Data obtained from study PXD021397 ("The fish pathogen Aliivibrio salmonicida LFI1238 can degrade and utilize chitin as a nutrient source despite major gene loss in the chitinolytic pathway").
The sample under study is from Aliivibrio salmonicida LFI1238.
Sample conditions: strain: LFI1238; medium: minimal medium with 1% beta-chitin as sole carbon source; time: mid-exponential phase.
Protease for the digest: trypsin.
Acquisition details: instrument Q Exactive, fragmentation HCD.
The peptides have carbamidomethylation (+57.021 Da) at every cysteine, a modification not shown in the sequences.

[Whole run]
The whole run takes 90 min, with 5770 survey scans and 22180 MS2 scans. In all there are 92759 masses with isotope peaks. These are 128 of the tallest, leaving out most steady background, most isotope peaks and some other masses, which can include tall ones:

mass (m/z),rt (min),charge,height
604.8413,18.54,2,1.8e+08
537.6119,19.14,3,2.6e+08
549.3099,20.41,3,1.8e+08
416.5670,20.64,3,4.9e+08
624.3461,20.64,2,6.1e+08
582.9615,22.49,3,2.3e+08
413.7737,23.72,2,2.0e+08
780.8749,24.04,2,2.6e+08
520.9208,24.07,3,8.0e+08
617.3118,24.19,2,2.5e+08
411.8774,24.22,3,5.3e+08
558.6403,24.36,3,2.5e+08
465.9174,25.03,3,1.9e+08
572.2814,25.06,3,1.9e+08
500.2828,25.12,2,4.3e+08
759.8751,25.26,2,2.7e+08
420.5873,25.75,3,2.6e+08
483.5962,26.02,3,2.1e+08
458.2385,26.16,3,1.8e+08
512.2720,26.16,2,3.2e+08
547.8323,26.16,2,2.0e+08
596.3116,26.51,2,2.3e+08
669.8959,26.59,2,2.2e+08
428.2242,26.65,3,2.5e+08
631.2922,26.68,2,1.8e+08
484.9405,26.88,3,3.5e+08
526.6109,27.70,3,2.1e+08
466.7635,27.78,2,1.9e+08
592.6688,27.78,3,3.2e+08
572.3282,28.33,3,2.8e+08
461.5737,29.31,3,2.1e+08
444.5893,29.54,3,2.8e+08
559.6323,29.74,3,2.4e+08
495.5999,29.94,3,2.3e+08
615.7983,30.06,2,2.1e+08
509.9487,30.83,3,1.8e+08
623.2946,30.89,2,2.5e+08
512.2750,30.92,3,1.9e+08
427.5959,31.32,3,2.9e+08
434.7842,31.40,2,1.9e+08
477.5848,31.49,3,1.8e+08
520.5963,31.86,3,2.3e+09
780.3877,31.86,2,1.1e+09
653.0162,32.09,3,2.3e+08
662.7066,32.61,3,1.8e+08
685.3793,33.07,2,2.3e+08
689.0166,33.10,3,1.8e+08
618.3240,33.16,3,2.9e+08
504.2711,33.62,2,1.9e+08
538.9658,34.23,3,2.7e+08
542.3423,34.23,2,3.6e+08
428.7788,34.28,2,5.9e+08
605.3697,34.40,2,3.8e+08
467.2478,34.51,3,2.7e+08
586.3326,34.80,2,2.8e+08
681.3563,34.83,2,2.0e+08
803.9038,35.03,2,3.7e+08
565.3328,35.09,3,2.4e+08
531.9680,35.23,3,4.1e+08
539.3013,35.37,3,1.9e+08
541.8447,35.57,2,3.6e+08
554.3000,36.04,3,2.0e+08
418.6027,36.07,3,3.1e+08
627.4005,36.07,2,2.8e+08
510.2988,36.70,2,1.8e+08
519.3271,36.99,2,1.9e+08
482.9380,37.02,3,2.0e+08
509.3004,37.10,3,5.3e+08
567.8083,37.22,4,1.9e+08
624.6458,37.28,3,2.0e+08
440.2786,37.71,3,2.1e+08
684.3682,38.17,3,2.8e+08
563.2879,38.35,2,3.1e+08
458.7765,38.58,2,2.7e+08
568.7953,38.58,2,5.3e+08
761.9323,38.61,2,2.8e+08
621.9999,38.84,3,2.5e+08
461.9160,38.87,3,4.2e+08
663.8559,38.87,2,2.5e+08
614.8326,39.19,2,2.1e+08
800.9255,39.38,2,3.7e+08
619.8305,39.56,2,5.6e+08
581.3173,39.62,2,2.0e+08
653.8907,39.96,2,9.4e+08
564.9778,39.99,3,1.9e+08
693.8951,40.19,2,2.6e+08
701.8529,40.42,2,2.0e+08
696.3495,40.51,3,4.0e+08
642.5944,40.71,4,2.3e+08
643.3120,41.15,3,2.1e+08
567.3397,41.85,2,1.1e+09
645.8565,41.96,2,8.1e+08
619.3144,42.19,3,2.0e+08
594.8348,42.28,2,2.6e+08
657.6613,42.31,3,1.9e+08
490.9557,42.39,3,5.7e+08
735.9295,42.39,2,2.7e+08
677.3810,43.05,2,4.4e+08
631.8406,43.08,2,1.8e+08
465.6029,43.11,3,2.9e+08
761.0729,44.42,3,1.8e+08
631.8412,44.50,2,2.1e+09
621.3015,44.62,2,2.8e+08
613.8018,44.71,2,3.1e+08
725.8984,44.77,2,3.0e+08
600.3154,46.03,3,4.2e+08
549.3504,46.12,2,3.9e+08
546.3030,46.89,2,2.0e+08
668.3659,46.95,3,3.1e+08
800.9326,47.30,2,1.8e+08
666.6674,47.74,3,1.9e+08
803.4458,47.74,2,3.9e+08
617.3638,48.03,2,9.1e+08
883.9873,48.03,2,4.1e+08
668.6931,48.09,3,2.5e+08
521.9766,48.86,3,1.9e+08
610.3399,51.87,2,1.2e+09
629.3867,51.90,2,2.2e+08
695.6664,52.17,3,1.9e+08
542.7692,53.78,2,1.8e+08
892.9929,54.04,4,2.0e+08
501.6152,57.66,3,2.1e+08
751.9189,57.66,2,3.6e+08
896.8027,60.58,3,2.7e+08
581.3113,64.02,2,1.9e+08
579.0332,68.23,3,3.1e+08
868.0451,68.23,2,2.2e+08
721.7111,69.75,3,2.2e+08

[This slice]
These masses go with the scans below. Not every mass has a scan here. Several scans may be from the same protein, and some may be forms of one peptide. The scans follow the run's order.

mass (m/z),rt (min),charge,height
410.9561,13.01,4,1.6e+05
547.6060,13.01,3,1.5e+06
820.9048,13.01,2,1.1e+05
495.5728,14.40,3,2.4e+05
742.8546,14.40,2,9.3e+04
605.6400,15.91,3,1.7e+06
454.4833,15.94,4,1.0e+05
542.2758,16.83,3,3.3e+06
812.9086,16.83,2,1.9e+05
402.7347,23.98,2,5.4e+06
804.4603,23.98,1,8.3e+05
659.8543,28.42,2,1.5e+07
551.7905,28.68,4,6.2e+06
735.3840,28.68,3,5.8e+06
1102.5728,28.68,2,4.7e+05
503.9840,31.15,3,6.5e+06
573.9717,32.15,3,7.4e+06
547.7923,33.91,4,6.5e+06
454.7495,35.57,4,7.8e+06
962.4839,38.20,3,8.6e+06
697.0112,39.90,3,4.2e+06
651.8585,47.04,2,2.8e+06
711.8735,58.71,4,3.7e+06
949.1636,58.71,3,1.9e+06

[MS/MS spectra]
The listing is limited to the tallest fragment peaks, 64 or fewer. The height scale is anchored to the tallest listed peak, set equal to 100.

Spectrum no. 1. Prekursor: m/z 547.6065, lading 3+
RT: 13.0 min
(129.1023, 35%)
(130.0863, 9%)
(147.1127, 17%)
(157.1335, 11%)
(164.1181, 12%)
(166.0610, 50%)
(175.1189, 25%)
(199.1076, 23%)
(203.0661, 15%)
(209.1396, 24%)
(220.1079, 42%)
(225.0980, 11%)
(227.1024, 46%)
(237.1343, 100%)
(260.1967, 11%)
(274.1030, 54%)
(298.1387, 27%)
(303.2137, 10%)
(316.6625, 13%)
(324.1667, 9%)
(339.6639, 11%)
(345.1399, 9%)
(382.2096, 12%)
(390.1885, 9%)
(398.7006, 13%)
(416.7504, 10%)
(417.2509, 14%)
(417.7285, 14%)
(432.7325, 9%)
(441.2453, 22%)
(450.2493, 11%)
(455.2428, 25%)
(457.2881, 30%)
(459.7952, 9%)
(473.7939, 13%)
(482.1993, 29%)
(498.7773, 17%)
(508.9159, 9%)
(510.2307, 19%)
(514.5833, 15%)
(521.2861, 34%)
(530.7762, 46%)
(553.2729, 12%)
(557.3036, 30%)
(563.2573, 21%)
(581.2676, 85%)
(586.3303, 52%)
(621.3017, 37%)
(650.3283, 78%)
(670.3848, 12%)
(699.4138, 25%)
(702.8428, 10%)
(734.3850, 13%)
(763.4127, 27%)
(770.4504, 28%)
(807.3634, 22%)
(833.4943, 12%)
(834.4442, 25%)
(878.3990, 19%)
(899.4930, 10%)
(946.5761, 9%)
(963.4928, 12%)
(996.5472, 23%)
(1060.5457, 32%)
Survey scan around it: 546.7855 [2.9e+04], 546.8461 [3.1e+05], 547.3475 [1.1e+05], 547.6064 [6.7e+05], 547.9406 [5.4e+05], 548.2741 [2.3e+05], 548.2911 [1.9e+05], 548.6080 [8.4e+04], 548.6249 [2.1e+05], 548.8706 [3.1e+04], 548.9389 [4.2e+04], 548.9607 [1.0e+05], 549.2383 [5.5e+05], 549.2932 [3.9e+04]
Assignments: y1 = 175.1189; y2 = 303.2137; y3 = 450.2493; y4 = 521.2861; y5 = 650.3283; y6 = 763.4127; y6 2+ = 382.2096; y7 = 834.4442; y7 2+ = 417.7285; y8 = 963.4928; y9 = 1060.5457; y9 2+ = 530.7762; y13 2+ = 702.8428; y14 3+ = 514.5833; b2 = 237.1343; b3 = 324.1667; b5 = 510.2307; b6 = 581.2676; b7 2+ = 339.6639; b8 = 807.3634; b9 = 878.3990; y4-CH4SO = 457.2881; y5-CH4SO = 586.3303; y5-H2O 2+ = 316.6625; y6-CH4SO = 699.4138; y7-CH4SO = 770.4504; y8-CH4SO = 899.4930; y9-CH4SO = 996.5472; y9-CH4SO 2+ = 498.7773; b6-H2O = 563.2573; a2 = 209.1396; a6 = 553.2729; int(PE-CO) = 199.1076; int(SD) = 203.0661; int(HS) = 225.0980; int(PE) = 227.1024; int(SDA) = 274.1030; int(APE) = 298.1387; int(SDAA) = 345.1399
Peptide candidates:
  VHSDAAPEAIEAM(+15.99)KR: 99%

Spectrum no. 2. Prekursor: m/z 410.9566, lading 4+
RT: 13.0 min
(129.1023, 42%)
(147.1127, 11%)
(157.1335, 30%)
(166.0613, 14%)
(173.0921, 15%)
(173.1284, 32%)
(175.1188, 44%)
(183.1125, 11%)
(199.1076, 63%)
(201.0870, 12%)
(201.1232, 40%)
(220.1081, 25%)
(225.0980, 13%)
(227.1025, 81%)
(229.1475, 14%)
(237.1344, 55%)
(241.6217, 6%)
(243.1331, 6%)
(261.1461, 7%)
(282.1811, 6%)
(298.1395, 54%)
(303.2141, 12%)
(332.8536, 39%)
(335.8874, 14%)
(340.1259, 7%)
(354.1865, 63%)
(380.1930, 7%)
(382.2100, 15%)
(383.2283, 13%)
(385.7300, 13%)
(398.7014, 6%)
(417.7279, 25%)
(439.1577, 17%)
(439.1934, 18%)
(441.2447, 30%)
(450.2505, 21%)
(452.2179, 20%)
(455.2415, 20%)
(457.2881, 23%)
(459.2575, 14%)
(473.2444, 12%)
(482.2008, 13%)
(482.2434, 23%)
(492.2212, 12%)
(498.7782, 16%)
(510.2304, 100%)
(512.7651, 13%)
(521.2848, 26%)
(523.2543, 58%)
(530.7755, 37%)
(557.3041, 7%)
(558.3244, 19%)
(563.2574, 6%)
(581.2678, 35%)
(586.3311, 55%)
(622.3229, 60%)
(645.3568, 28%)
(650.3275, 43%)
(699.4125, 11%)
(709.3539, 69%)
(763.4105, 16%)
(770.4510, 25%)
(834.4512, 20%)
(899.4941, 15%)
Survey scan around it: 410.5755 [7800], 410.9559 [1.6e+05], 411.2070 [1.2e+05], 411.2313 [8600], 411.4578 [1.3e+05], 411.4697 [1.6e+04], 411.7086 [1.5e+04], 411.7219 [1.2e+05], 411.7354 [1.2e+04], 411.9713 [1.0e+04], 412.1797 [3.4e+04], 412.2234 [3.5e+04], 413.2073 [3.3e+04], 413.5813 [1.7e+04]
The same neutral mass as scan 1, at another charge and at about the same time. Recurring here: that scan's y3, y4, y5, y6, y6 2+, y7, y7 2+ and y9 2+.
Assignments: y1 = 175.1188; y2 = 303.2141; y3 = 450.2505; y4 = 521.2848; y4 2+ = 261.1461; y5 = 650.3275; y6 = 763.4105; y6 2+ = 382.2100; y7 = 834.4512; y7 2+ = 417.7279; y9 2+ = 530.7755; y9 3+ = 354.1865; b2 = 237.1344; b4 = 439.1934; b5 = 510.2304; b6 = 581.2678; y4-CH4SO = 457.2881; y4-CH4SO 2+ = 229.1475; y5-CH4SO = 586.3311; y6-CH4SO = 699.4125; y7-CH4SO = 770.4510; y7-CH4SO 2+ = 385.7300; y8-CH4SO = 899.4941; y8-H2O 2+ = 473.2444; y9-CH4SO 2+ = 498.7782; b5-H2O = 492.2212; b6-H2O = 563.2574; int(APE) = 298.1395; int(HSD) = 340.1259
Peptide candidates:
  VHSDAAPEAIEAM(+15.99)KR: 99%

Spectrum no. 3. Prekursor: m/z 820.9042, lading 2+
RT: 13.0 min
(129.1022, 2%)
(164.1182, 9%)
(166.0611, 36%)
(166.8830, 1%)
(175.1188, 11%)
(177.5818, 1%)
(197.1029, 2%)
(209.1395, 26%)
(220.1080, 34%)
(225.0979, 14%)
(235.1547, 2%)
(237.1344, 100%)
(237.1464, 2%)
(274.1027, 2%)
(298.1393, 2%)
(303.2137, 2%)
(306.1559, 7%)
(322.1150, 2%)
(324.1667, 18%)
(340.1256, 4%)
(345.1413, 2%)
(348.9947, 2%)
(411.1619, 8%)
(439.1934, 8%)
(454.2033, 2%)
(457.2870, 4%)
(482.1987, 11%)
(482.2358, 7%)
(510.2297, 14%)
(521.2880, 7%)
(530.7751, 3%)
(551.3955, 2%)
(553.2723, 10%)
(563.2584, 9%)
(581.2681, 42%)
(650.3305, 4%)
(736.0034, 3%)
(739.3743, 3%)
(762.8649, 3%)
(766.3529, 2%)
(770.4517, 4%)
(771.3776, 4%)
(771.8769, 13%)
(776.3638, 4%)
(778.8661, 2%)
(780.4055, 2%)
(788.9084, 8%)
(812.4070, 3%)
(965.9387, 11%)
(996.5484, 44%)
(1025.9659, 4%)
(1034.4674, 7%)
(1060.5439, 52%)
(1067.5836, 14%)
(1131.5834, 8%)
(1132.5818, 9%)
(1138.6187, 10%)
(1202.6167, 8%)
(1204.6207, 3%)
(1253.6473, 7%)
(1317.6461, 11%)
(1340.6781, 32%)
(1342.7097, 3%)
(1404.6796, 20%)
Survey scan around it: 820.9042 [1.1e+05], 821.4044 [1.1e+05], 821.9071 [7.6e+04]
Same neutral mass as scan 2, at another charge and at about the same time. Shared peaks include that scan's b4, b5, b6, y1, y2, y4, y5 and y9 2+.
Assignments: y1 = 175.1188; y2 = 303.2137; y4 = 521.2880; y5 = 650.3305; y9 = 1060.5439; y9 2+ = 530.7751; y10 = 1131.5834; y11 = 1202.6167; y12 = 1317.6461; y13 = 1404.6796; y14 2+ = 771.3776; b2 = 237.1344; b3 = 324.1667; b4 = 439.1934; b5 = 510.2297; b6 = 581.2681; y4-CH4SO = 457.2870; y7-CH4SO = 770.4517; y9-CH4SO = 996.5484; y10-CH4SO = 1067.5836; y11-CH4SO = 1138.6187; y12-CH4SO = 1253.6473; y13-CH4SO = 1340.6781; y14-CH4SO 2+ = 739.3743; y14-NH3 2+ = 762.8649; b3-H2O = 306.1559; b6-H2O = 563.2584; a2 = 209.1395; a5 = 482.2358; a6 = 553.2723; p-CH4SO 2+ = 788.9084; int(HS-CO) = 197.1029; int(HS) = 225.0979; int(SDA) = 274.1027; int(APE) = 298.1393; int(HSD-H2O) = 322.1150; int(HSD) = 340.1256; int(SDAA) = 345.1413; int(HSDA) = 411.1619; y10 M+1 = 1132.5818
Peptide candidates:
  VHSDAAPEAIEAM(+15.99)KR: 99%

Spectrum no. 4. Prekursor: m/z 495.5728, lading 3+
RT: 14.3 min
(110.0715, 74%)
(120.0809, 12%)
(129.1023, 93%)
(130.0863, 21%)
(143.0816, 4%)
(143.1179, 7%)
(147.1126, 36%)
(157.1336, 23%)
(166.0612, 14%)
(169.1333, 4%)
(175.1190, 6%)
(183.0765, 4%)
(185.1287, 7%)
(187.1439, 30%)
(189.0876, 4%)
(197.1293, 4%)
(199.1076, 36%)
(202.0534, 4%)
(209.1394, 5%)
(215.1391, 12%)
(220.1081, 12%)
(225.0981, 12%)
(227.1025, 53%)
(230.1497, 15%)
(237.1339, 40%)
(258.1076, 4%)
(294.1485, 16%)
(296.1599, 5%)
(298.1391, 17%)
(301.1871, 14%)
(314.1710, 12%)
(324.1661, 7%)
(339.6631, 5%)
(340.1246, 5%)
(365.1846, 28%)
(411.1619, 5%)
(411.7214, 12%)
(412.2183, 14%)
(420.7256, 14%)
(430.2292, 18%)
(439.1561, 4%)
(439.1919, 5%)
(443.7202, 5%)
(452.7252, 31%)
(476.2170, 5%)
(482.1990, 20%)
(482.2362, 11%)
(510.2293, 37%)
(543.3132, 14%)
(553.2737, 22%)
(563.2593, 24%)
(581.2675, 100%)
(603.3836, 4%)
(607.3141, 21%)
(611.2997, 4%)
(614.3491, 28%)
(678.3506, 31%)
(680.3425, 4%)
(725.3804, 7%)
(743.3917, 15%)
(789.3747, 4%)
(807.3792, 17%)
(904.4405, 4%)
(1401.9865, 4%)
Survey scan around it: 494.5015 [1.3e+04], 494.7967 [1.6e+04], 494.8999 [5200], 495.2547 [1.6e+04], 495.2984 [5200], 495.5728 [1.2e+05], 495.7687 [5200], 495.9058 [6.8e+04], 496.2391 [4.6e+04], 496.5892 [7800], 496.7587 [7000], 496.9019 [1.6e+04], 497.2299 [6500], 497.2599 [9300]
Compared with scan 3, the neutral mass is about 156.10 Da lighter. Recurring here: scan 3's b2, b3, b4, b5 and b6. Moved by the same mass, divided by the ion's charge: scan 3's y2 to 147.1126 (y1 here), y4 to 365.1846 (y3 here), y9 to 904.4405 (y8 here), y9 2+ to 452.7252 (y8 2+ here).
Assignments: y1 = 147.1126; y2 = 294.1485; y3 = 365.1846; y5 = 607.3141; y6 = 678.3506; y8 = 904.4405; y8 2+ = 452.7252; b2 = 237.1339; b3 = 324.1661; b4 = 439.1919; b5 = 510.2293; b6 = 581.2675; b7 2+ = 339.6631; y1-H2O = 129.1023; y1-NH3 = 130.0863; y2-CH4SO = 230.1497; y3-CH4SO = 301.1871; y4-CH4SO = 430.2292; y4-H2O = 476.2170; y5-CH4SO = 543.3132; y6-CH4SO = 614.3491; y7-CH4SO = 743.3917; y7-H2O = 789.3747; y8-CH4SO 2+ = 420.7256; y8-H2O 2+ = 443.7202; b6-H2O = 563.2593; a2 = 209.1394; a5 = 482.2362; a6 = 553.2737; int(AA) = 143.0816; int(AI-CO) = 157.1336; int(AI) = 185.1287; int(PE-CO) = 199.1076; int(HS) = 225.0981; int(PE) = 227.1025; int(DAA) = 258.1076; int(EAI-H2O) = 296.1599; int(APE) = 298.1391; int(EAI) = 314.1710; int(HSD) = 340.1246; int(HSDA) = 411.1619; int(PEAIEA) = 611.2997; imm H = 110.0715
Peptide candidates:
  VHSDAAPEAIEAM(+15.99)K: 99%

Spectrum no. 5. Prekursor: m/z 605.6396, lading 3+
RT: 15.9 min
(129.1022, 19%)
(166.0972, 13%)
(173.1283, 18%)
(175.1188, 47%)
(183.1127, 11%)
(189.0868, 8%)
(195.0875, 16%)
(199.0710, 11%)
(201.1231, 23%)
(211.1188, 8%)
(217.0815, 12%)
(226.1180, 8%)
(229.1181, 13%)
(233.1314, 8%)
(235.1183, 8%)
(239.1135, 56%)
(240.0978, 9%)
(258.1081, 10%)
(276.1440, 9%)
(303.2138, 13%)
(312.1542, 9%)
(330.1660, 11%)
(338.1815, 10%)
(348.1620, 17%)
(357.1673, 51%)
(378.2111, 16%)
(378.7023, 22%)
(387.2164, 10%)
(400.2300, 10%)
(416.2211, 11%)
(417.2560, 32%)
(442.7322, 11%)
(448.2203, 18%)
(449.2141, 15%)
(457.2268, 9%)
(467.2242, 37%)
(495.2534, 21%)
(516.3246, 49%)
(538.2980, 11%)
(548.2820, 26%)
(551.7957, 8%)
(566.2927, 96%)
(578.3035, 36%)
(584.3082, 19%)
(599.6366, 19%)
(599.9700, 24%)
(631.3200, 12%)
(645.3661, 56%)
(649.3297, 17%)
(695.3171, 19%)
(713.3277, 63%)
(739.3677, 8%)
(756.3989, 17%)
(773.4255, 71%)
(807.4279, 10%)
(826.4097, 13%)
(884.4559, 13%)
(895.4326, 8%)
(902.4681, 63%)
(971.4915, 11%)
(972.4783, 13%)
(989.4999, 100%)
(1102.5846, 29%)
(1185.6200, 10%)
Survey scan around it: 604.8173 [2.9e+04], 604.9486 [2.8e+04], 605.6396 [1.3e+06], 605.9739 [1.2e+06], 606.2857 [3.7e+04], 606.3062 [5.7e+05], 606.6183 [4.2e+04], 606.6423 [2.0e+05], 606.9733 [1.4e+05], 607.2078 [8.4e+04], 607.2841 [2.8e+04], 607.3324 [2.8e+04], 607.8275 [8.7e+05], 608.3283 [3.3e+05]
Assignments: y1 = 175.1188; y2 = 303.2138; y3 = 417.2560; y4 = 516.3246; y5 = 645.3661; y6 = 773.4255; y6 2+ = 387.2164; y7 = 902.4681; y8 = 989.4999; y8 2+ = 495.2534; y9 = 1102.5846; y9 2+ = 551.7957; y12 2+ = 739.3677; b2 = 239.1135; b3 = 338.1815; b4 = 467.2242; b5 = 566.2927; b6 = 713.3277; b6 2+ = 357.1673; b7 = 826.4097; b8 2+ = 457.2268; y3-NH3 = 400.2300; y6-NH3 = 756.3989; y6-H2O 2+ = 378.2111; y6-NH3 2+ = 378.7023; y7-H2O = 884.4559; y7-H2O 2+ = 442.7322; y8-H2O = 971.4915; y8-NH3 = 972.4783; y10-CH4SO = 1185.6200; b4-H2O = 449.2141; b5-H2O = 548.2820; b6-CH4SO = 649.3297; b6-H2O = 695.3171; b6-H2O 2+ = 348.1620; b8-H2O = 895.4326; b8-H2O 2+ = 448.2203; a2 = 211.1188; a5 = 538.2980; p-CH4SO 3+ = 584.3082; p-H2O 3+ = 599.6366; p-NH3 3+ = 599.9700; int(TV-CO) = 173.1283; int(TV-H2O) = 183.1127; int(SE-CO) = 189.0868; int(SE-H2O) = 199.0710; int(TV) = 201.1231; int(SE) = 217.0815; int(VE) = 229.1181; int(EQ-H2O) = 240.0978; int(EQ) = 258.1081; int(TVE-H2O) = 312.1542; int(TVE) = 330.1660
Peptide candidates:
  HTVEVM(+15.99)ISEQEVNKR: 99%

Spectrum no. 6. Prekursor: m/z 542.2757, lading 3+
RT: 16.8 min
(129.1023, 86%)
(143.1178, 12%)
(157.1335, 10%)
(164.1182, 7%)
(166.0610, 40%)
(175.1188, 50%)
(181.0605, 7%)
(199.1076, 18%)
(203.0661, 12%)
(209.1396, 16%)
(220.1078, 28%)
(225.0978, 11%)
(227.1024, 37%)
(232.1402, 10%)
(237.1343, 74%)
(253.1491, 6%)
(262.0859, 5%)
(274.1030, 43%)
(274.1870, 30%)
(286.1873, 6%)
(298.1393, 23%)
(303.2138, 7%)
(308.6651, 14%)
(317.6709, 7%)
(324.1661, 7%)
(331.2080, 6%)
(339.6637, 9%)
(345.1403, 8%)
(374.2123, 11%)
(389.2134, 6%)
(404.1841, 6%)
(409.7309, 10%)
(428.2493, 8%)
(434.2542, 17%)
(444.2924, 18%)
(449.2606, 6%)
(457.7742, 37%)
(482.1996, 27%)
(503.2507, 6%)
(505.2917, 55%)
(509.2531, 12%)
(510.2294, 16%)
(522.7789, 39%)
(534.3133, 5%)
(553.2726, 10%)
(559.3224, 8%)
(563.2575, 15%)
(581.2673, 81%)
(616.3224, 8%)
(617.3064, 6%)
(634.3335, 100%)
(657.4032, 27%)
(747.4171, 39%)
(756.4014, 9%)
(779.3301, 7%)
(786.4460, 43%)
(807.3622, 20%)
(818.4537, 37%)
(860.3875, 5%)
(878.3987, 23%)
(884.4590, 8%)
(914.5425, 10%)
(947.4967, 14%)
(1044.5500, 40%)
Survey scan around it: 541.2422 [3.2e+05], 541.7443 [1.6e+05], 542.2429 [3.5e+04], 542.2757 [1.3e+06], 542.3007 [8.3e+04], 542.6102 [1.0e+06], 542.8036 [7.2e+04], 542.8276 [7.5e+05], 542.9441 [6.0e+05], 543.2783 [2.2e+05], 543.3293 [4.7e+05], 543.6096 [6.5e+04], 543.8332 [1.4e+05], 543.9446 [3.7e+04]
Relative to scan 3, this peptide measures about 15.99 Da lighter. Shared peaks include scan 3's b2, b3, b5, b6, y1 and y2. Shifted by that mass, divided by the ion's charge: scan 3's y4 to 505.2917, y5 to 634.3335, y9 to 1044.5500, y9 2+ to 522.7789.
Assignments: y1 = 175.1188; y2 = 303.2138; y3 = 434.2542; y4 = 505.2917; y4 2+ = 253.1491; y5 = 634.3335; y5 2+ = 317.6709; y6 = 747.4171; y6 2+ = 374.2123; y7 = 818.4537; y7 2+ = 409.7309; y8 = 947.4967; y9 = 1044.5500; y9 2+ = 522.7789; y14 3+ = 509.2531; b2 = 237.1343; b3 = 324.1661; b5 = 510.2294; b6 = 581.2673; b7 2+ = 339.6637; b8 = 807.3622; b8 2+ = 404.1841; b9 = 878.3987; y2-NH3 = 286.1873; y5-H2O = 616.3224; y5-NH3 = 617.3064; y5-H2O 2+ = 308.6651; b6-H2O = 563.2575; b9-H2O = 860.3875; a2 = 209.1396; a6 = 553.2726; int(PE-CO) = 199.1076; int(SD) = 203.0661; int(HS) = 225.0978; int(PE) = 227.1024; int(SDA) = 274.1030; int(APE) = 298.1393; int(SDAA) = 345.1403
Peptide candidates:
  VHSDAAPEAIEAMKR: 99%
Likely co-fragmented peptide: GLKENVIVGR, 2+, precursor 542.83. Ions: y2 = 232.1402; y3 = 331.2080; b4 = 428.2493; y4 = 444.2924; y6 = 657.4032; y7 = 786.4460; y8 = 914.5425

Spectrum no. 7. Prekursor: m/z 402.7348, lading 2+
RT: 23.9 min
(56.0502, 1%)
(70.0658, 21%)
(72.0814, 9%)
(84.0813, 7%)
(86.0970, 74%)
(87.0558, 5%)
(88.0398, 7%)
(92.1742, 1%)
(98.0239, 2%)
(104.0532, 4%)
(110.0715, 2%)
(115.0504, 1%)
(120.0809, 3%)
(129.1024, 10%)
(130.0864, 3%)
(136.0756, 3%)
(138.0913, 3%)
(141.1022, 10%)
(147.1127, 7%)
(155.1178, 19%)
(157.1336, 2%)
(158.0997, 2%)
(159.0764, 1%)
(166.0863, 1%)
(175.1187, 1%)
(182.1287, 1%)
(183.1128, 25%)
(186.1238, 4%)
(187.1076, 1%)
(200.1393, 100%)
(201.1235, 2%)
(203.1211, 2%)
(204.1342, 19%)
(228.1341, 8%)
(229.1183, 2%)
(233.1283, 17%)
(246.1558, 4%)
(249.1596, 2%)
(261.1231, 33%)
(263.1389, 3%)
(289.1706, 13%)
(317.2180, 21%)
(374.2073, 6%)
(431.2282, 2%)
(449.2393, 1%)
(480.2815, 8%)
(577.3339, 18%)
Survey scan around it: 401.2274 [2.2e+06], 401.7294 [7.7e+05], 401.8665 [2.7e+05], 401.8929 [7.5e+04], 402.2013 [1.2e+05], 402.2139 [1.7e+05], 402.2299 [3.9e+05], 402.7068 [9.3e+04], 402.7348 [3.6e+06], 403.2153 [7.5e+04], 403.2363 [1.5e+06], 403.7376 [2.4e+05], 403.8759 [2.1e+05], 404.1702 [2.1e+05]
Assignments: y1 = 147.1127; y2 = 204.1342; y3 = 317.2180; y4 = 480.2815; y5 = 577.3339; y5 2+ = 289.1706; b2 = 228.1341; y1-H2O = 129.1024; y1-NH3 = 130.0864; y2-H2O = 186.1238; y2-NH3 = 187.1076; a1 = 87.0558; a2 = 200.1393; int(PY-CO) = 233.1283; int(PY) = 261.1231; int(LPY) = 374.2073; int(PYIG) = 431.2282; imm P = 70.0658; imm K-NH3 = 84.0813; imm L/I = 86.0970; imm Y = 136.0756
Peptide candidates:
  NLPYIGK: 99%

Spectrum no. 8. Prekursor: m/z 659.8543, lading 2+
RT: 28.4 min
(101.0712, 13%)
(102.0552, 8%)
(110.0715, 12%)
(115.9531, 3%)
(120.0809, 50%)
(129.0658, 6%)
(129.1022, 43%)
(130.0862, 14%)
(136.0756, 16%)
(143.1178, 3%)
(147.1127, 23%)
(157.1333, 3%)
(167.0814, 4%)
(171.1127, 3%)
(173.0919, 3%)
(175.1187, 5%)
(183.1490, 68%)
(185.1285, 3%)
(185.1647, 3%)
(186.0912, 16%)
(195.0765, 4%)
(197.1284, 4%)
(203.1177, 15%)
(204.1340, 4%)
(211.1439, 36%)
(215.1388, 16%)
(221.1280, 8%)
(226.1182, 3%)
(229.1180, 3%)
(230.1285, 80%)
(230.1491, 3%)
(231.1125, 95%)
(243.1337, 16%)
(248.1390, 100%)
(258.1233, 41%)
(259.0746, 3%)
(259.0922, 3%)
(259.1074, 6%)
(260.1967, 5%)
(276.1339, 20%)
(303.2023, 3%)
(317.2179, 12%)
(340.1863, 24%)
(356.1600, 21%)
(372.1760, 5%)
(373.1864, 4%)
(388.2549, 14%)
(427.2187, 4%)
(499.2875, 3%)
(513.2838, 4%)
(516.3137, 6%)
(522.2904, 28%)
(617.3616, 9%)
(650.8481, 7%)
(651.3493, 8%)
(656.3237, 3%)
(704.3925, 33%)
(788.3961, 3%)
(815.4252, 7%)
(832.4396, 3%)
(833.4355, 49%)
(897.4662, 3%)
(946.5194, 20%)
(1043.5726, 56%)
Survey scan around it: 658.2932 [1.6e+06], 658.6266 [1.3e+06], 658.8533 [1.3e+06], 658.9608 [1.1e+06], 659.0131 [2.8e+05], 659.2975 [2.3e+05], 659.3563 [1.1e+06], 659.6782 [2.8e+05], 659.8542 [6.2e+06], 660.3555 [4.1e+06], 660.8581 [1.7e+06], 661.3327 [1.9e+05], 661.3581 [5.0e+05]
Assignments: y1 = 147.1127; y2 = 260.1967; y3 = 317.2179; y4 = 388.2549; y5 = 516.3137; y6 = 617.3616; y7 = 704.3925; y8 = 833.4355; y9 = 946.5194; y10 = 1043.5726; y10 2+ = 522.2904; b2 = 276.1339; b3 = 373.1864; y1-H2O = 129.1022; y1-NH3 = 130.0862; y5-NH3 = 499.2875; y8-H2O = 815.4252; y10-H2O 2+ = 513.2838; b2-H2O = 258.1233; b2-NH3 = 259.1074; b3-NH3 = 356.1600; a1 = 101.0712; a2 = 248.1390; p-H2O 2+ = 650.8481; int(AG) = 129.0658; int(GL-CO) = 143.1178; int(GL) = 171.1127; int(PL-CO) = 183.1490; int(PL) = 211.1439; int(LE-CO) = 215.1388; int(LE) = 243.1337; int(PLE) = 340.1863; int(PLES) = 427.2187; int(PLESTQ) = 656.3237; imm E = 102.0552; imm F = 120.0809; p-H2O 2+ M+1 = 651.3493
Peptide candidates:
  QFPLESTQAGLK: 99%

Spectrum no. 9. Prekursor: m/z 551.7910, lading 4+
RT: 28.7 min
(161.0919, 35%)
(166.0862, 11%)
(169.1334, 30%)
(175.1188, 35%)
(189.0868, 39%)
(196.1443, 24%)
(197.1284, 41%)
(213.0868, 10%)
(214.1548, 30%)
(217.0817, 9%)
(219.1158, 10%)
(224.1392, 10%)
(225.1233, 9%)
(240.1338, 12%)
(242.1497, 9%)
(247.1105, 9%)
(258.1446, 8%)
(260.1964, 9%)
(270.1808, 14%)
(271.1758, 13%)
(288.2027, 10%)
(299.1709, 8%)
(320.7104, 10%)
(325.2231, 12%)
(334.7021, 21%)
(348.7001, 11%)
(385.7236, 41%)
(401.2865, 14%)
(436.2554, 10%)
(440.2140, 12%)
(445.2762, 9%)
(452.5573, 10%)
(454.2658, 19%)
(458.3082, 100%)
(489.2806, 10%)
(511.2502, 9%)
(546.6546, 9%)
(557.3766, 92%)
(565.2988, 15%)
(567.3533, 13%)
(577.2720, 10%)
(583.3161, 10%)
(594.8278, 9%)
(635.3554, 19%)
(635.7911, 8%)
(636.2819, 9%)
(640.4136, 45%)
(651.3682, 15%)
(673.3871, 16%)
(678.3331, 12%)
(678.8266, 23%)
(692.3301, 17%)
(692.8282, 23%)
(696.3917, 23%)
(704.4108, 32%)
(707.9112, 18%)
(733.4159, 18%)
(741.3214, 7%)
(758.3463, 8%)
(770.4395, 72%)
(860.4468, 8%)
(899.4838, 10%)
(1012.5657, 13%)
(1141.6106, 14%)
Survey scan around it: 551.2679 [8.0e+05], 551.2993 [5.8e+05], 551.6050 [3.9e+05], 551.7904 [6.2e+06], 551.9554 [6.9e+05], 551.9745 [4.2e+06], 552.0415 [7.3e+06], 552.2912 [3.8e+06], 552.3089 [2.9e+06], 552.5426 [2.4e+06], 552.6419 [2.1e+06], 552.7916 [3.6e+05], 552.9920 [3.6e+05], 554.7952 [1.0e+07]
Assignments: y1 = 175.1188; y2 = 288.2027; y3 = 401.2865; y4 = 458.3082; y5 = 557.3766; y6 = 704.4108; b2 = 242.1497; b6 = 758.3463; y2-NH3 = 271.1758; y6-CH4SO = 640.4136; b2-H2O = 224.1392; b2-NH3 = 225.1233; b4-H2O = 440.2140; b5-H2O = 577.2720; b6-NH3 = 741.3214; b11-H2O 2+ = 635.7911; b11-NH3 2+ = 636.2819; b12-H2O 2+ = 692.3301; b12-NH3 2+ = 692.8282; a2 = 214.1548; int(GLV) = 270.1808
Peptide candidates:
  QISEHYKESEGLVM(+15.99)VGLLR: 90%
Likely co-fragmented peptide: STPVKEIEPDLNALK, 3+, precursor 551.97. Ions: b2 = 189.0868; y2 = 260.1964; y4 = 445.2762; y6 = 673.3871; y7 = 770.4395; y8 = 899.4838; y9 = 1012.5657; y10 = 1141.6106

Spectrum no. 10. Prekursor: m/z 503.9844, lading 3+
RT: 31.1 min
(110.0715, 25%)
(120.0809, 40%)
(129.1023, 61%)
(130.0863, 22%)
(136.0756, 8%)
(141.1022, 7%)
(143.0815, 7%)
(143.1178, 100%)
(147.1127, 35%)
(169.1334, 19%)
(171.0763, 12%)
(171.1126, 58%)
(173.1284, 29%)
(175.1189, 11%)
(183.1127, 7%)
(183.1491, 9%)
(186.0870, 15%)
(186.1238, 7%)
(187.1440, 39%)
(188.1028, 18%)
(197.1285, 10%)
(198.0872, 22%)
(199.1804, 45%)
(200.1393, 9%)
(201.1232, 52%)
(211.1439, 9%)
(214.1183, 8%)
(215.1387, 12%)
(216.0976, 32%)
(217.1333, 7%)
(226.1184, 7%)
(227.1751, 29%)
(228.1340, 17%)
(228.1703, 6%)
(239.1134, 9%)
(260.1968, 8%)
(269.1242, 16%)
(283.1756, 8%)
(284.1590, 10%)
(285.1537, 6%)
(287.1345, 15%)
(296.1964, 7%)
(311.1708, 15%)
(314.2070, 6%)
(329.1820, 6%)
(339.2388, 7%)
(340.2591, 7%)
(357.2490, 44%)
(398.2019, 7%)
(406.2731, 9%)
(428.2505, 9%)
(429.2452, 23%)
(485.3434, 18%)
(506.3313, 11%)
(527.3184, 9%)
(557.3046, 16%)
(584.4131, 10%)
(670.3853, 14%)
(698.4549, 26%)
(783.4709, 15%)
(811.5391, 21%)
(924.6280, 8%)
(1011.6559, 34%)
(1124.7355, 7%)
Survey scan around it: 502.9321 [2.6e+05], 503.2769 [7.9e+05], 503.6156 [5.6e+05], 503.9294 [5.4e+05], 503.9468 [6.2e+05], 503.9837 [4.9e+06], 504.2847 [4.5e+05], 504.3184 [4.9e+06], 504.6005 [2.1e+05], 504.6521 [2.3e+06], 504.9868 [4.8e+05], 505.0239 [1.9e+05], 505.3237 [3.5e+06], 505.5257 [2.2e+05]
Assignments: y1 = 147.1127; y2 = 260.1968; y3 = 357.2490; y4 = 485.3434; y5 = 584.4131; y6 = 698.4549; y7 = 811.5391; y7 2+ = 406.2731; y8 = 924.6280; y9 = 1011.6559; y9 2+ = 506.3313; y10 = 1124.7355; b2 = 171.1126; b3 = 285.1537; y1-H2O = 129.1023; y1-NH3 = 130.0863; y3-H2O = 339.2388; a2 = 143.1178; int(ANT-H2O) = 269.1242; int(ANT) = 287.1345; int(ISL-H2O) = 296.1964; int(NTI-H2O) = 311.1708; int(ISL) = 314.2070; int(NTI) = 329.1820; int(SLIN) = 428.2505
Peptide candidates:
  VANTISLINVKPLK: 99%

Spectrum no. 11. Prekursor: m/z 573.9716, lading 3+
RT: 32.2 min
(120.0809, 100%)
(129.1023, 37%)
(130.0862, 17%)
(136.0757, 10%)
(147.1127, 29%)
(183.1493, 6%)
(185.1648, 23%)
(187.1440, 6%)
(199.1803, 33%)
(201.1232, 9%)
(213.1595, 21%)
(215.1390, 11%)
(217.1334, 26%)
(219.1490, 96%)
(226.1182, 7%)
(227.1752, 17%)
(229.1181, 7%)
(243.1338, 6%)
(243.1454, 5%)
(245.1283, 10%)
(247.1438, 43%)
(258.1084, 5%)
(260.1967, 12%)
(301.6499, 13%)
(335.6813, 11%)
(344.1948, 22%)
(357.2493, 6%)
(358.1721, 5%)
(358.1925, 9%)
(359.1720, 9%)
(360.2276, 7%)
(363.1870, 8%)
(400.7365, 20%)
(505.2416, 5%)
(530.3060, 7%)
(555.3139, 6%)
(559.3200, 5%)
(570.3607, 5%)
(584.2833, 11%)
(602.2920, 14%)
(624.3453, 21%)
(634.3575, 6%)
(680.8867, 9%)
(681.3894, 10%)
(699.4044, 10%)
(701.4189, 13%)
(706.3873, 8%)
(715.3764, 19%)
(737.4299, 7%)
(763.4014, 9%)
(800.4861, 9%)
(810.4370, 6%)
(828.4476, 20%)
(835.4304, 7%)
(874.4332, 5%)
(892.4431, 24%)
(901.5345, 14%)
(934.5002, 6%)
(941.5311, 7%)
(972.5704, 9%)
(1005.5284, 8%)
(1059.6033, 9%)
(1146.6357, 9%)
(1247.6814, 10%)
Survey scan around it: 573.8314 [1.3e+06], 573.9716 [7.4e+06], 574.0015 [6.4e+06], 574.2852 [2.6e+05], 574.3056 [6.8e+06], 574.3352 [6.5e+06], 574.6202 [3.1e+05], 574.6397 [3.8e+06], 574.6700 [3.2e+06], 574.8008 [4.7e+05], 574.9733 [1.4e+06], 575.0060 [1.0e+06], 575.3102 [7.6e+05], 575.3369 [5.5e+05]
Assignments: y1 = 147.1127; y2 = 260.1967; y3 2+ = 187.1440; y5 = 634.3575; y6 = 763.4014; y7 = 892.4431; y8 = 1005.5284; b2 = 245.1283; b3 = 359.1720; b5 = 602.2920; b5 2+ = 301.6499; b6 = 715.3764; b6 2+ = 358.1925; y1-H2O = 129.1023; y1-NH3 = 130.0862; y5-CH4SO = 570.3607; y6-CH4SO = 699.4044; y7-CH4SO = 828.4476; y7-H2O = 874.4332; y8-CH4SO = 941.5311; b5-H2O = 584.2833; a2 = 217.1334; int(NKD) = 358.1721; int(FNKD) = 505.2416; imm F = 120.0809
Peptide candidates:
  PFNKDIIEEM(+15.99)NLLK: 99%
Likely co-fragmented peptide: FVLLTSSATVKPLSEK, 3+, precursor 574.00. Ions: b2 = 247.1438; b3 = 360.2276; y3 = 363.1870; y6 = 701.4189; y7 = 800.4861; y8 = 901.5345; y9 = 972.5704; y10 = 1059.6033; y11 = 1146.6357; y12 = 1247.6814

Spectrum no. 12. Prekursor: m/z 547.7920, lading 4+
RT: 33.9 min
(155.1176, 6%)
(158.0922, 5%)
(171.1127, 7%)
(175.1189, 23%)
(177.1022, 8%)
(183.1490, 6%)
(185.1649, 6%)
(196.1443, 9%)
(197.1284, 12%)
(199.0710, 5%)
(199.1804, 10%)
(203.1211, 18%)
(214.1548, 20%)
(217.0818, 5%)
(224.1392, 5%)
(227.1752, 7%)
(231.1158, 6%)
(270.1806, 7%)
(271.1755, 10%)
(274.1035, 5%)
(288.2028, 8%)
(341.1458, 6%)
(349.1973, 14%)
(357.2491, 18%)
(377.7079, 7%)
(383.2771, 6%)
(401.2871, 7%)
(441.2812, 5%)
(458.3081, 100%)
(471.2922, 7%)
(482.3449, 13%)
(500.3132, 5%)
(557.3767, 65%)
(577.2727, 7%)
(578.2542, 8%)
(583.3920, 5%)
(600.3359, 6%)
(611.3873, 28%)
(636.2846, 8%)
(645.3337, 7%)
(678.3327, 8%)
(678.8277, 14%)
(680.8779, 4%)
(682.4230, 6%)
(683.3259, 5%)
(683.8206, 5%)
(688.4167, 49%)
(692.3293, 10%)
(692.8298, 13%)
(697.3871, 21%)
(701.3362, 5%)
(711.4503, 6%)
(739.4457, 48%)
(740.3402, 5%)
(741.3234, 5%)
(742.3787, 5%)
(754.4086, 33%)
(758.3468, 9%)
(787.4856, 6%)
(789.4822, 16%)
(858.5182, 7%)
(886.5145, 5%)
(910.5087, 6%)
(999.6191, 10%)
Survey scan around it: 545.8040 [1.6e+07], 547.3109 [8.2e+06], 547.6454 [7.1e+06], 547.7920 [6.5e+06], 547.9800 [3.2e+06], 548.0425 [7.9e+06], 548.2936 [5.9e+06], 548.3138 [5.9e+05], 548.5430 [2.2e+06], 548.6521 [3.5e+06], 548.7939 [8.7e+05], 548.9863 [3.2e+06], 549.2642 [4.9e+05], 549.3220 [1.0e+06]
Compared with scan 9, this peptide measures about 16.00 Da lighter. Recurring here: scan 9's b6, y1, y2, y3, y4 and y5. Moved by the same mass: that scan's y6 to 688.4167.
Assignments: y1 = 175.1189; y2 = 288.2028; y3 = 401.2871; y4 = 458.3081; y5 = 557.3767; y6 = 688.4167; y7 = 787.4856; b6 = 758.3468; b12 2+ = 701.3362; y1-NH3 = 158.0922; y2-NH3 = 271.1755; y4-NH3 = 441.2812; b2-H2O = 224.1392; b5-H2O = 577.2727; b5-NH3 = 578.2542; b6-H2O = 740.3402; b6-NH3 = 741.3234; b11-NH3 2+ = 636.2846; b12-H2O 2+ = 692.3293; a2 = 214.1548; int(GL) = 171.1127; int(SE-H2O) = 199.0710; int(LL-CO) = 199.1804; int(VM-CO) = 203.1211; int(SE) = 217.0818; int(LL) = 227.1752; int(VM) = 231.1158; int(GLV) = 270.1806; int(SEG) = 274.1035; b12-H2O 2+ M+1 = 692.8298
Peptide candidates:
  QISEHYKESEGLVMVGLLR: 90%
Likely co-fragmented peptide: RLLVEAGFGPENPLK, 3+, precursor 547.31. Ions: y3 = 357.2491; b3 = 383.2771; y4 = 471.2922; b4 = 482.3449; y5 = 600.3359; b5 = 611.3873; b6 = 682.4230; y6 = 697.3871; b7 = 739.4457; y7 = 754.4086; b8 = 886.5145

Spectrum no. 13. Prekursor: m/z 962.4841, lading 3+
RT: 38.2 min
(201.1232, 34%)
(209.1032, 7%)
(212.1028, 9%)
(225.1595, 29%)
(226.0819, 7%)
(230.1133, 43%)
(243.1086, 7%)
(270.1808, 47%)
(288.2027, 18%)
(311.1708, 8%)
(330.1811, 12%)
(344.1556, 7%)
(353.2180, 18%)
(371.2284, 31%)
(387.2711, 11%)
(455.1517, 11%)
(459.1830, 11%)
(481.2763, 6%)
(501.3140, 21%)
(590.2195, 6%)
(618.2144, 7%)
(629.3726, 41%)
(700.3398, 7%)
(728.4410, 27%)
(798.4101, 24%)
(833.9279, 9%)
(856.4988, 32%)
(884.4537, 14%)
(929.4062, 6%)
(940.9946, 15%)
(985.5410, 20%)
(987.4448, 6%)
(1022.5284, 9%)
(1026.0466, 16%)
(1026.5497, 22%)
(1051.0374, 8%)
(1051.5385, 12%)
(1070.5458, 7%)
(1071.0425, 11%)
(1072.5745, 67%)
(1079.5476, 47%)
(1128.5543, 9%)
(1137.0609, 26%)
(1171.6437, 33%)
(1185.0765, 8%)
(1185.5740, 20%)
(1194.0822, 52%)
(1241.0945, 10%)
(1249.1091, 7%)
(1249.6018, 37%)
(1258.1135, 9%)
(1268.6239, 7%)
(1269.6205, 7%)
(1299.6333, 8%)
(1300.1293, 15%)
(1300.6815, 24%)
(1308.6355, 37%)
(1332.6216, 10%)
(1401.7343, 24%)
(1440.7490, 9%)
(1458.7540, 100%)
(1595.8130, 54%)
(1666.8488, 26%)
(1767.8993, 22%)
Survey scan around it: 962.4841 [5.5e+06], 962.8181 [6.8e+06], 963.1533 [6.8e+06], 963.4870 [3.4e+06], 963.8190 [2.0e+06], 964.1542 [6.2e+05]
Assignments: y2 = 288.2027; y3 = 387.2711; y4 = 501.3140; y5 = 629.3726; y6 = 728.4410; y7 = 856.4988; y8 = 985.5410; y9 = 1072.5745; y10 = 1171.6437; y11 = 1300.6815; y12 = 1401.7343; y13 = 1458.7540; y14 = 1595.8130; y14 2+ = 798.4101; y15 = 1666.8488; y15 2+ = 833.9279; y16 = 1767.8993; y16 2+ = 884.4537; y17 2+ = 940.9946; y18 2+ = 1022.5284; y19 2+ = 1051.0374; y20 2+ = 1079.5476; y21 2+ = 1137.0609; y22 2+ = 1194.0822; y23 2+ = 1258.1135; y24 2+ = 1308.6355; b3 = 270.1808; b4 = 371.2284; b25 2+ = 1299.6333; y13-H2O = 1440.7490; y20-H2O 2+ = 1070.5458; y20-NH3 2+ = 1071.0425; y21-NH3 2+ = 1128.5543; y22-H2O 2+ = 1185.0765; y22-NH3 2+ = 1185.5740; y23-H2O 2+ = 1249.1091; y23-NH3 2+ = 1249.6018; y24-NH3 2+ = 1300.1293; b4-H2O = 353.2180; b5-H2O = 481.2763; b10-H2O = 987.4448; b24-H2O 2+ = 1241.0945; int(VT) = 201.1232; int(AH) = 209.1032; int(TQ-H2O) = 212.1028; int(TQ) = 230.1133; int(QN) = 243.1086; int(TQN) = 344.1556; int(TQND) = 459.1830; y19 2+ M+1 = 1051.5385
Peptide candidates:
  GLVTQNDGGYLTAHGTEVSEQVQNVIR: 99%

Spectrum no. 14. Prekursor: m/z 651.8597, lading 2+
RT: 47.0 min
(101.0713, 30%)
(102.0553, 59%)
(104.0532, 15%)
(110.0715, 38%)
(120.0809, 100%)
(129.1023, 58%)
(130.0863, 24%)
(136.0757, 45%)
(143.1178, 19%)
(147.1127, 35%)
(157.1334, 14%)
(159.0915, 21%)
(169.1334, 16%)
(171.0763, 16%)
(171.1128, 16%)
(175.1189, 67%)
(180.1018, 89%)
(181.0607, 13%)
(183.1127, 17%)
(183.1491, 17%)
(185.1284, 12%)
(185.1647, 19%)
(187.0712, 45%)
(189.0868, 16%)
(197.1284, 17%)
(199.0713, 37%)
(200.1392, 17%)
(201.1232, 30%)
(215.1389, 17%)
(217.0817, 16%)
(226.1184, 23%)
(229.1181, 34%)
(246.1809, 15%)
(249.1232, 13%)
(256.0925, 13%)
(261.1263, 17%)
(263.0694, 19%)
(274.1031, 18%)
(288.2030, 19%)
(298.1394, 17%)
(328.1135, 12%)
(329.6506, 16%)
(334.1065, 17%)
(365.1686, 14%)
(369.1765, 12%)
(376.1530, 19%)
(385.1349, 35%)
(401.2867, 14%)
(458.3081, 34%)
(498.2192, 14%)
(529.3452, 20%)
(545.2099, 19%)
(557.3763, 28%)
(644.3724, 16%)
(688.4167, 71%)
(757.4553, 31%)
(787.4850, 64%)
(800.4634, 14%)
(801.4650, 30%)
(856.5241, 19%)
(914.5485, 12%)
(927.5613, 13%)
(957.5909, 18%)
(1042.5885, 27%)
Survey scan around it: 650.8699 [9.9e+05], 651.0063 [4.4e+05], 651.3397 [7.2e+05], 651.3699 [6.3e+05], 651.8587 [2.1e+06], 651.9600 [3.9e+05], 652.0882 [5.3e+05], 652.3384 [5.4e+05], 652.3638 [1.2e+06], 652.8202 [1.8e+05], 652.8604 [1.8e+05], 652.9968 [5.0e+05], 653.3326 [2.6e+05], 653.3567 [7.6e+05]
Against scan 12, the neutral mass is about 885.43 Da lighter. Shared peaks include that scan's y1, y2, y3, y4, y5, y6 and y7.
Assignments: y1 = 175.1189; y2 = 288.2030; y3 = 401.2867; y4 = 458.3081; y5 = 557.3763; y6 = 688.4167; y7 = 787.4850; y9 = 957.5909; b2 = 217.0817; b2-H2O = 199.0713; b3-H2O = 328.1135; b4-H2O = 385.1349; b5-H2O = 498.2192; a1 = 102.0553; a2 = 189.0868; int(SEG-H2O) = 256.0925; int(SEG) = 274.1031; imm M = 104.0532
Peptide candidates:
  ESEGLVMVGLLR: 99%
Likely co-fragmented peptide: IM(+15.99)DAVIDQLLR, 2+, precursor 651.86. Ions: b2 = 261.1263; b3 = 376.1530; y4 = 529.3452; y5 = 644.3724; y6 = 757.4553; y7 = 856.5241; y8 = 927.5613; y9 = 1042.5885

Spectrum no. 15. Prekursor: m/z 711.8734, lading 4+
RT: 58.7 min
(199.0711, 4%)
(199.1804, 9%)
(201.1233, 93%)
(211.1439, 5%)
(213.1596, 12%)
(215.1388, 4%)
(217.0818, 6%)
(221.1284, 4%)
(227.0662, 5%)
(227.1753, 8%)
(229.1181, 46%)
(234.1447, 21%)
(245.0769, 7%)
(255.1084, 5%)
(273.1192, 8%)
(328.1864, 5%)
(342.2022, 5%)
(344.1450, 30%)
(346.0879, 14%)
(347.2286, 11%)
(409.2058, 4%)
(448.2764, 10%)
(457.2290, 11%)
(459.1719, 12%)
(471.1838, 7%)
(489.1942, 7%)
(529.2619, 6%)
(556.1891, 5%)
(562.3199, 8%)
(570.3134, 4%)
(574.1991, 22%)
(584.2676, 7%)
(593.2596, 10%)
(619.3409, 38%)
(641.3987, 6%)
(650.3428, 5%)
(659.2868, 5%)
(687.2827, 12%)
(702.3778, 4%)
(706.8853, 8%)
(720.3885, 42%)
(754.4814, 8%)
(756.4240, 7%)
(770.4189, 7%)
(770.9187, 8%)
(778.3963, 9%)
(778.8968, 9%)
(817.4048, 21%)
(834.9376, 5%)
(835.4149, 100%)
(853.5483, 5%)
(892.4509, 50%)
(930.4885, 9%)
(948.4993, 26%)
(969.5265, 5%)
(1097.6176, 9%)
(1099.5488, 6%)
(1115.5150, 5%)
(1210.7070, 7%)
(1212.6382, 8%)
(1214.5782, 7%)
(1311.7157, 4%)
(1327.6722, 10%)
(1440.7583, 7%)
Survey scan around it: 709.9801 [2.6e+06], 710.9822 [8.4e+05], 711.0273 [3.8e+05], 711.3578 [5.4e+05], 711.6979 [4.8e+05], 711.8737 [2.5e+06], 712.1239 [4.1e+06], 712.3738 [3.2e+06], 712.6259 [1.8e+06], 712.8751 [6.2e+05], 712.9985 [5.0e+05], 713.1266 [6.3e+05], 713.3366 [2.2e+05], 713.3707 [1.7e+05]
Assignments: y2 = 234.1447; y3 = 347.2286; y4 = 448.2764; y5 = 562.3199; y6 = 619.3409; y7 = 720.3885; y8 = 835.4149; y9 = 948.4993; b2 = 229.1181; b3 = 344.1450; b4 = 459.1719; b5 = 574.1991; b6 = 687.2827; b10 = 1115.5150; b11 = 1214.5782; b12 = 1327.6722; b13 = 1440.7583; b14 2+ = 770.4189; b15 2+ = 834.9376; b16 2+ = 892.4509; y7-H2O = 702.3778; y8-H2O = 817.4048; y8-H2O 2+ = 409.2058; y9-H2O = 930.4885; b5-H2O = 556.1891; a2 = 201.1233; a6 = 659.2868; int(DT-H2O) = 199.0711; int(LL-CO) = 199.1804; int(VL) = 213.1596; int(TL) = 215.1388; int(DT) = 217.0818; int(ED-H2O) = 227.0662; int(LL) = 227.1753; int(ED) = 245.0769; int(TGN-H2O) = 255.1084; int(TGN) = 273.1192; int(DVL) = 328.1864; int(LVE) = 342.2022; int(DDD) = 346.0879; int(LVED) = 457.2290; b14 2+ M+1 = 770.9187
Peptide candidates:
  DLDDDIKGKDVLLVEDIIDTGNTLSK: 99%

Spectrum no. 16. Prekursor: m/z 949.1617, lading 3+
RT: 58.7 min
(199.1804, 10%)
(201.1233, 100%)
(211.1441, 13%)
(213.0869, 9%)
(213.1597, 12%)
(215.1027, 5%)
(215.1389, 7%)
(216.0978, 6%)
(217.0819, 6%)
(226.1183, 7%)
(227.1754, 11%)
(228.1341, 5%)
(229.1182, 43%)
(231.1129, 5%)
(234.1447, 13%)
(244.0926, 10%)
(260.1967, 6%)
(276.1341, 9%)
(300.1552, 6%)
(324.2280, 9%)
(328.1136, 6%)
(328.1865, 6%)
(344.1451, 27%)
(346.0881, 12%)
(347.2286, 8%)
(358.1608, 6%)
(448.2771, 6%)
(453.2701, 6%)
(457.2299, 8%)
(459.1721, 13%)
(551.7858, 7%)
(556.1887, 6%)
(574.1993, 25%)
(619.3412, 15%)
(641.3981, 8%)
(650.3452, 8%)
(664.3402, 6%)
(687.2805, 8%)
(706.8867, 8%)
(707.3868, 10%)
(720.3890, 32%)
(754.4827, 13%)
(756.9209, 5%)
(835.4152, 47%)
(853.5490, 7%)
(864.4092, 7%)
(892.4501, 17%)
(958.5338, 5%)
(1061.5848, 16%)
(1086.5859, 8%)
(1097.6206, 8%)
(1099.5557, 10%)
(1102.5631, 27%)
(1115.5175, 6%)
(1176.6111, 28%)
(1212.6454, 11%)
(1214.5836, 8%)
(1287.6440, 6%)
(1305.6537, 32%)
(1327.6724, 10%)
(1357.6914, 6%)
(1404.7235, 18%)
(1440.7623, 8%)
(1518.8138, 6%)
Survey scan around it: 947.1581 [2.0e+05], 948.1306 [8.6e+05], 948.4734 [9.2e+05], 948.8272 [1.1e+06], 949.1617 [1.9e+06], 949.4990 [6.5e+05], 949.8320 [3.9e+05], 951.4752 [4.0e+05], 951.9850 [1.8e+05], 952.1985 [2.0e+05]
Assignments: y2 = 234.1447; y3 = 347.2286; y4 = 448.2771; y6 = 619.3412; y7 = 720.3890; y8 = 835.4152; y10 = 1061.5848; y11 = 1176.6111; y12 = 1305.6537; y13 = 1404.7235; b2 = 229.1182; b3 = 344.1451; b4 = 459.1721; b5 = 574.1993; b6 = 687.2805; b10 = 1115.5175; b11 = 1214.5836; b12 = 1327.6724; b12 2+ = 664.3402; b13 = 1440.7623; b16 2+ = 892.4501; y12-H2O = 1287.6440; b5-H2O = 556.1887; a2 = 201.1233; int(LL-CO) = 199.1804; int(VL) = 213.1597; int(DV) = 215.1027; int(TL) = 215.1389; int(NT) = 216.0978; int(DT) = 217.0819; int(LL) = 227.1754; int(DVL) = 328.1865; int(DDD) = 346.0881; int(EDI) = 358.1608; int(LVED) = 457.2299
Peptide candidates:
  DLDDDIKGKDVLLVEDIIDTGNTLSK isolated at M+1: 99%

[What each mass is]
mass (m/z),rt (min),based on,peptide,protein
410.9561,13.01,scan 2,VHSDAAPEAIEAM(+15.99)KR,TIGR02647 family protein (B6EIP6)
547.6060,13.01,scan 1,VHSDAAPEAIEAM(+15.99)KR,TIGR02647 family protein (B6EIP6)
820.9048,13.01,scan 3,VHSDAAPEAIEAM(+15.99)KR,TIGR02647 family protein (B6EIP6)
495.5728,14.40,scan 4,VHSDAAPEAIEAM(+15.99)K,TIGR02647 family protein (B6EIP6)
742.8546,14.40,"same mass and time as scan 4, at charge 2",VHSDAAPEAIEAM(+15.99)K,TIGR02647 family protein (B6EIP6)
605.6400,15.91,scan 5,HTVEVM(+15.99)ISEQEVNKR,hpt
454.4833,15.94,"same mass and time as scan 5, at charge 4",HTVEVM(+15.99)ISEQEVNKR,hpt
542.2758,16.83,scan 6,VHSDAAPEAIEAMKR,TIGR02647 family protein (B6EIP6)
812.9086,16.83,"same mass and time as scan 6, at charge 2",VHSDAAPEAIEAMKR,TIGR02647 family protein (B6EIP6)
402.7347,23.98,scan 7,NLPYIGK,hpt
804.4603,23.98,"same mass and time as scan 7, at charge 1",NLPYIGK,hpt
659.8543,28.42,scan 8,QFPLESTQAGLK,TIGR02647 family protein (B6EIP6)
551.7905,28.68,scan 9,QISEHYKESEGLVM(+15.99)VGLLR,hpt
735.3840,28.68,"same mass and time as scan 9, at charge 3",QISEHYKESEGLVM(+15.99)VGLLR,hpt
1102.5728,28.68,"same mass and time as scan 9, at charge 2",QISEHYKESEGLVM(+15.99)VGLLR,hpt
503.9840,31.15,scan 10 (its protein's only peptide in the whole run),VANTISLINVKPLK,Cold-shock protein (B6EL71) (rests on one peptide)
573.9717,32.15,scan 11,PFNKDIIEEM(+15.99)NLLK,TIGR02647 family protein (B6EIP6)
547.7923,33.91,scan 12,QISEHYKESEGLVMVGLLR,hpt
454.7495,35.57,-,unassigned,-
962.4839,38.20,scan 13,GLVTQNDGGYLTAHGTEVSEQVQNVIR,TIGR02647 family protein (B6EIP6)
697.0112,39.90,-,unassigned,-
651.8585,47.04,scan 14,ESEGLVMVGLLR,hpt
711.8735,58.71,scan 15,DLDDDIKGKDVLLVEDIIDTGNTLSK,hpt
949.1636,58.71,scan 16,DLDDDIKGKDVLLVEDIIDTGNTLSK isolated at M+1,hpt

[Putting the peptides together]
- Scans 1, 2, 3, 4, 6, 8, 11 and 13: 5 peptides of TIGR02647 family protein (VSAL_I1005, B6EIP6). These scans cover residues 2-42 and 47-73 of its 76 residues.
- Scans 5, 7, 9, 12, 14, 15 and 16: 5 peptides of Hypoxanthine phosphoribosyltransferase (hpt, B6ELF0). These scans cover residues 3-17, 24-42, 84-109 and 165-171 of its 176 residues.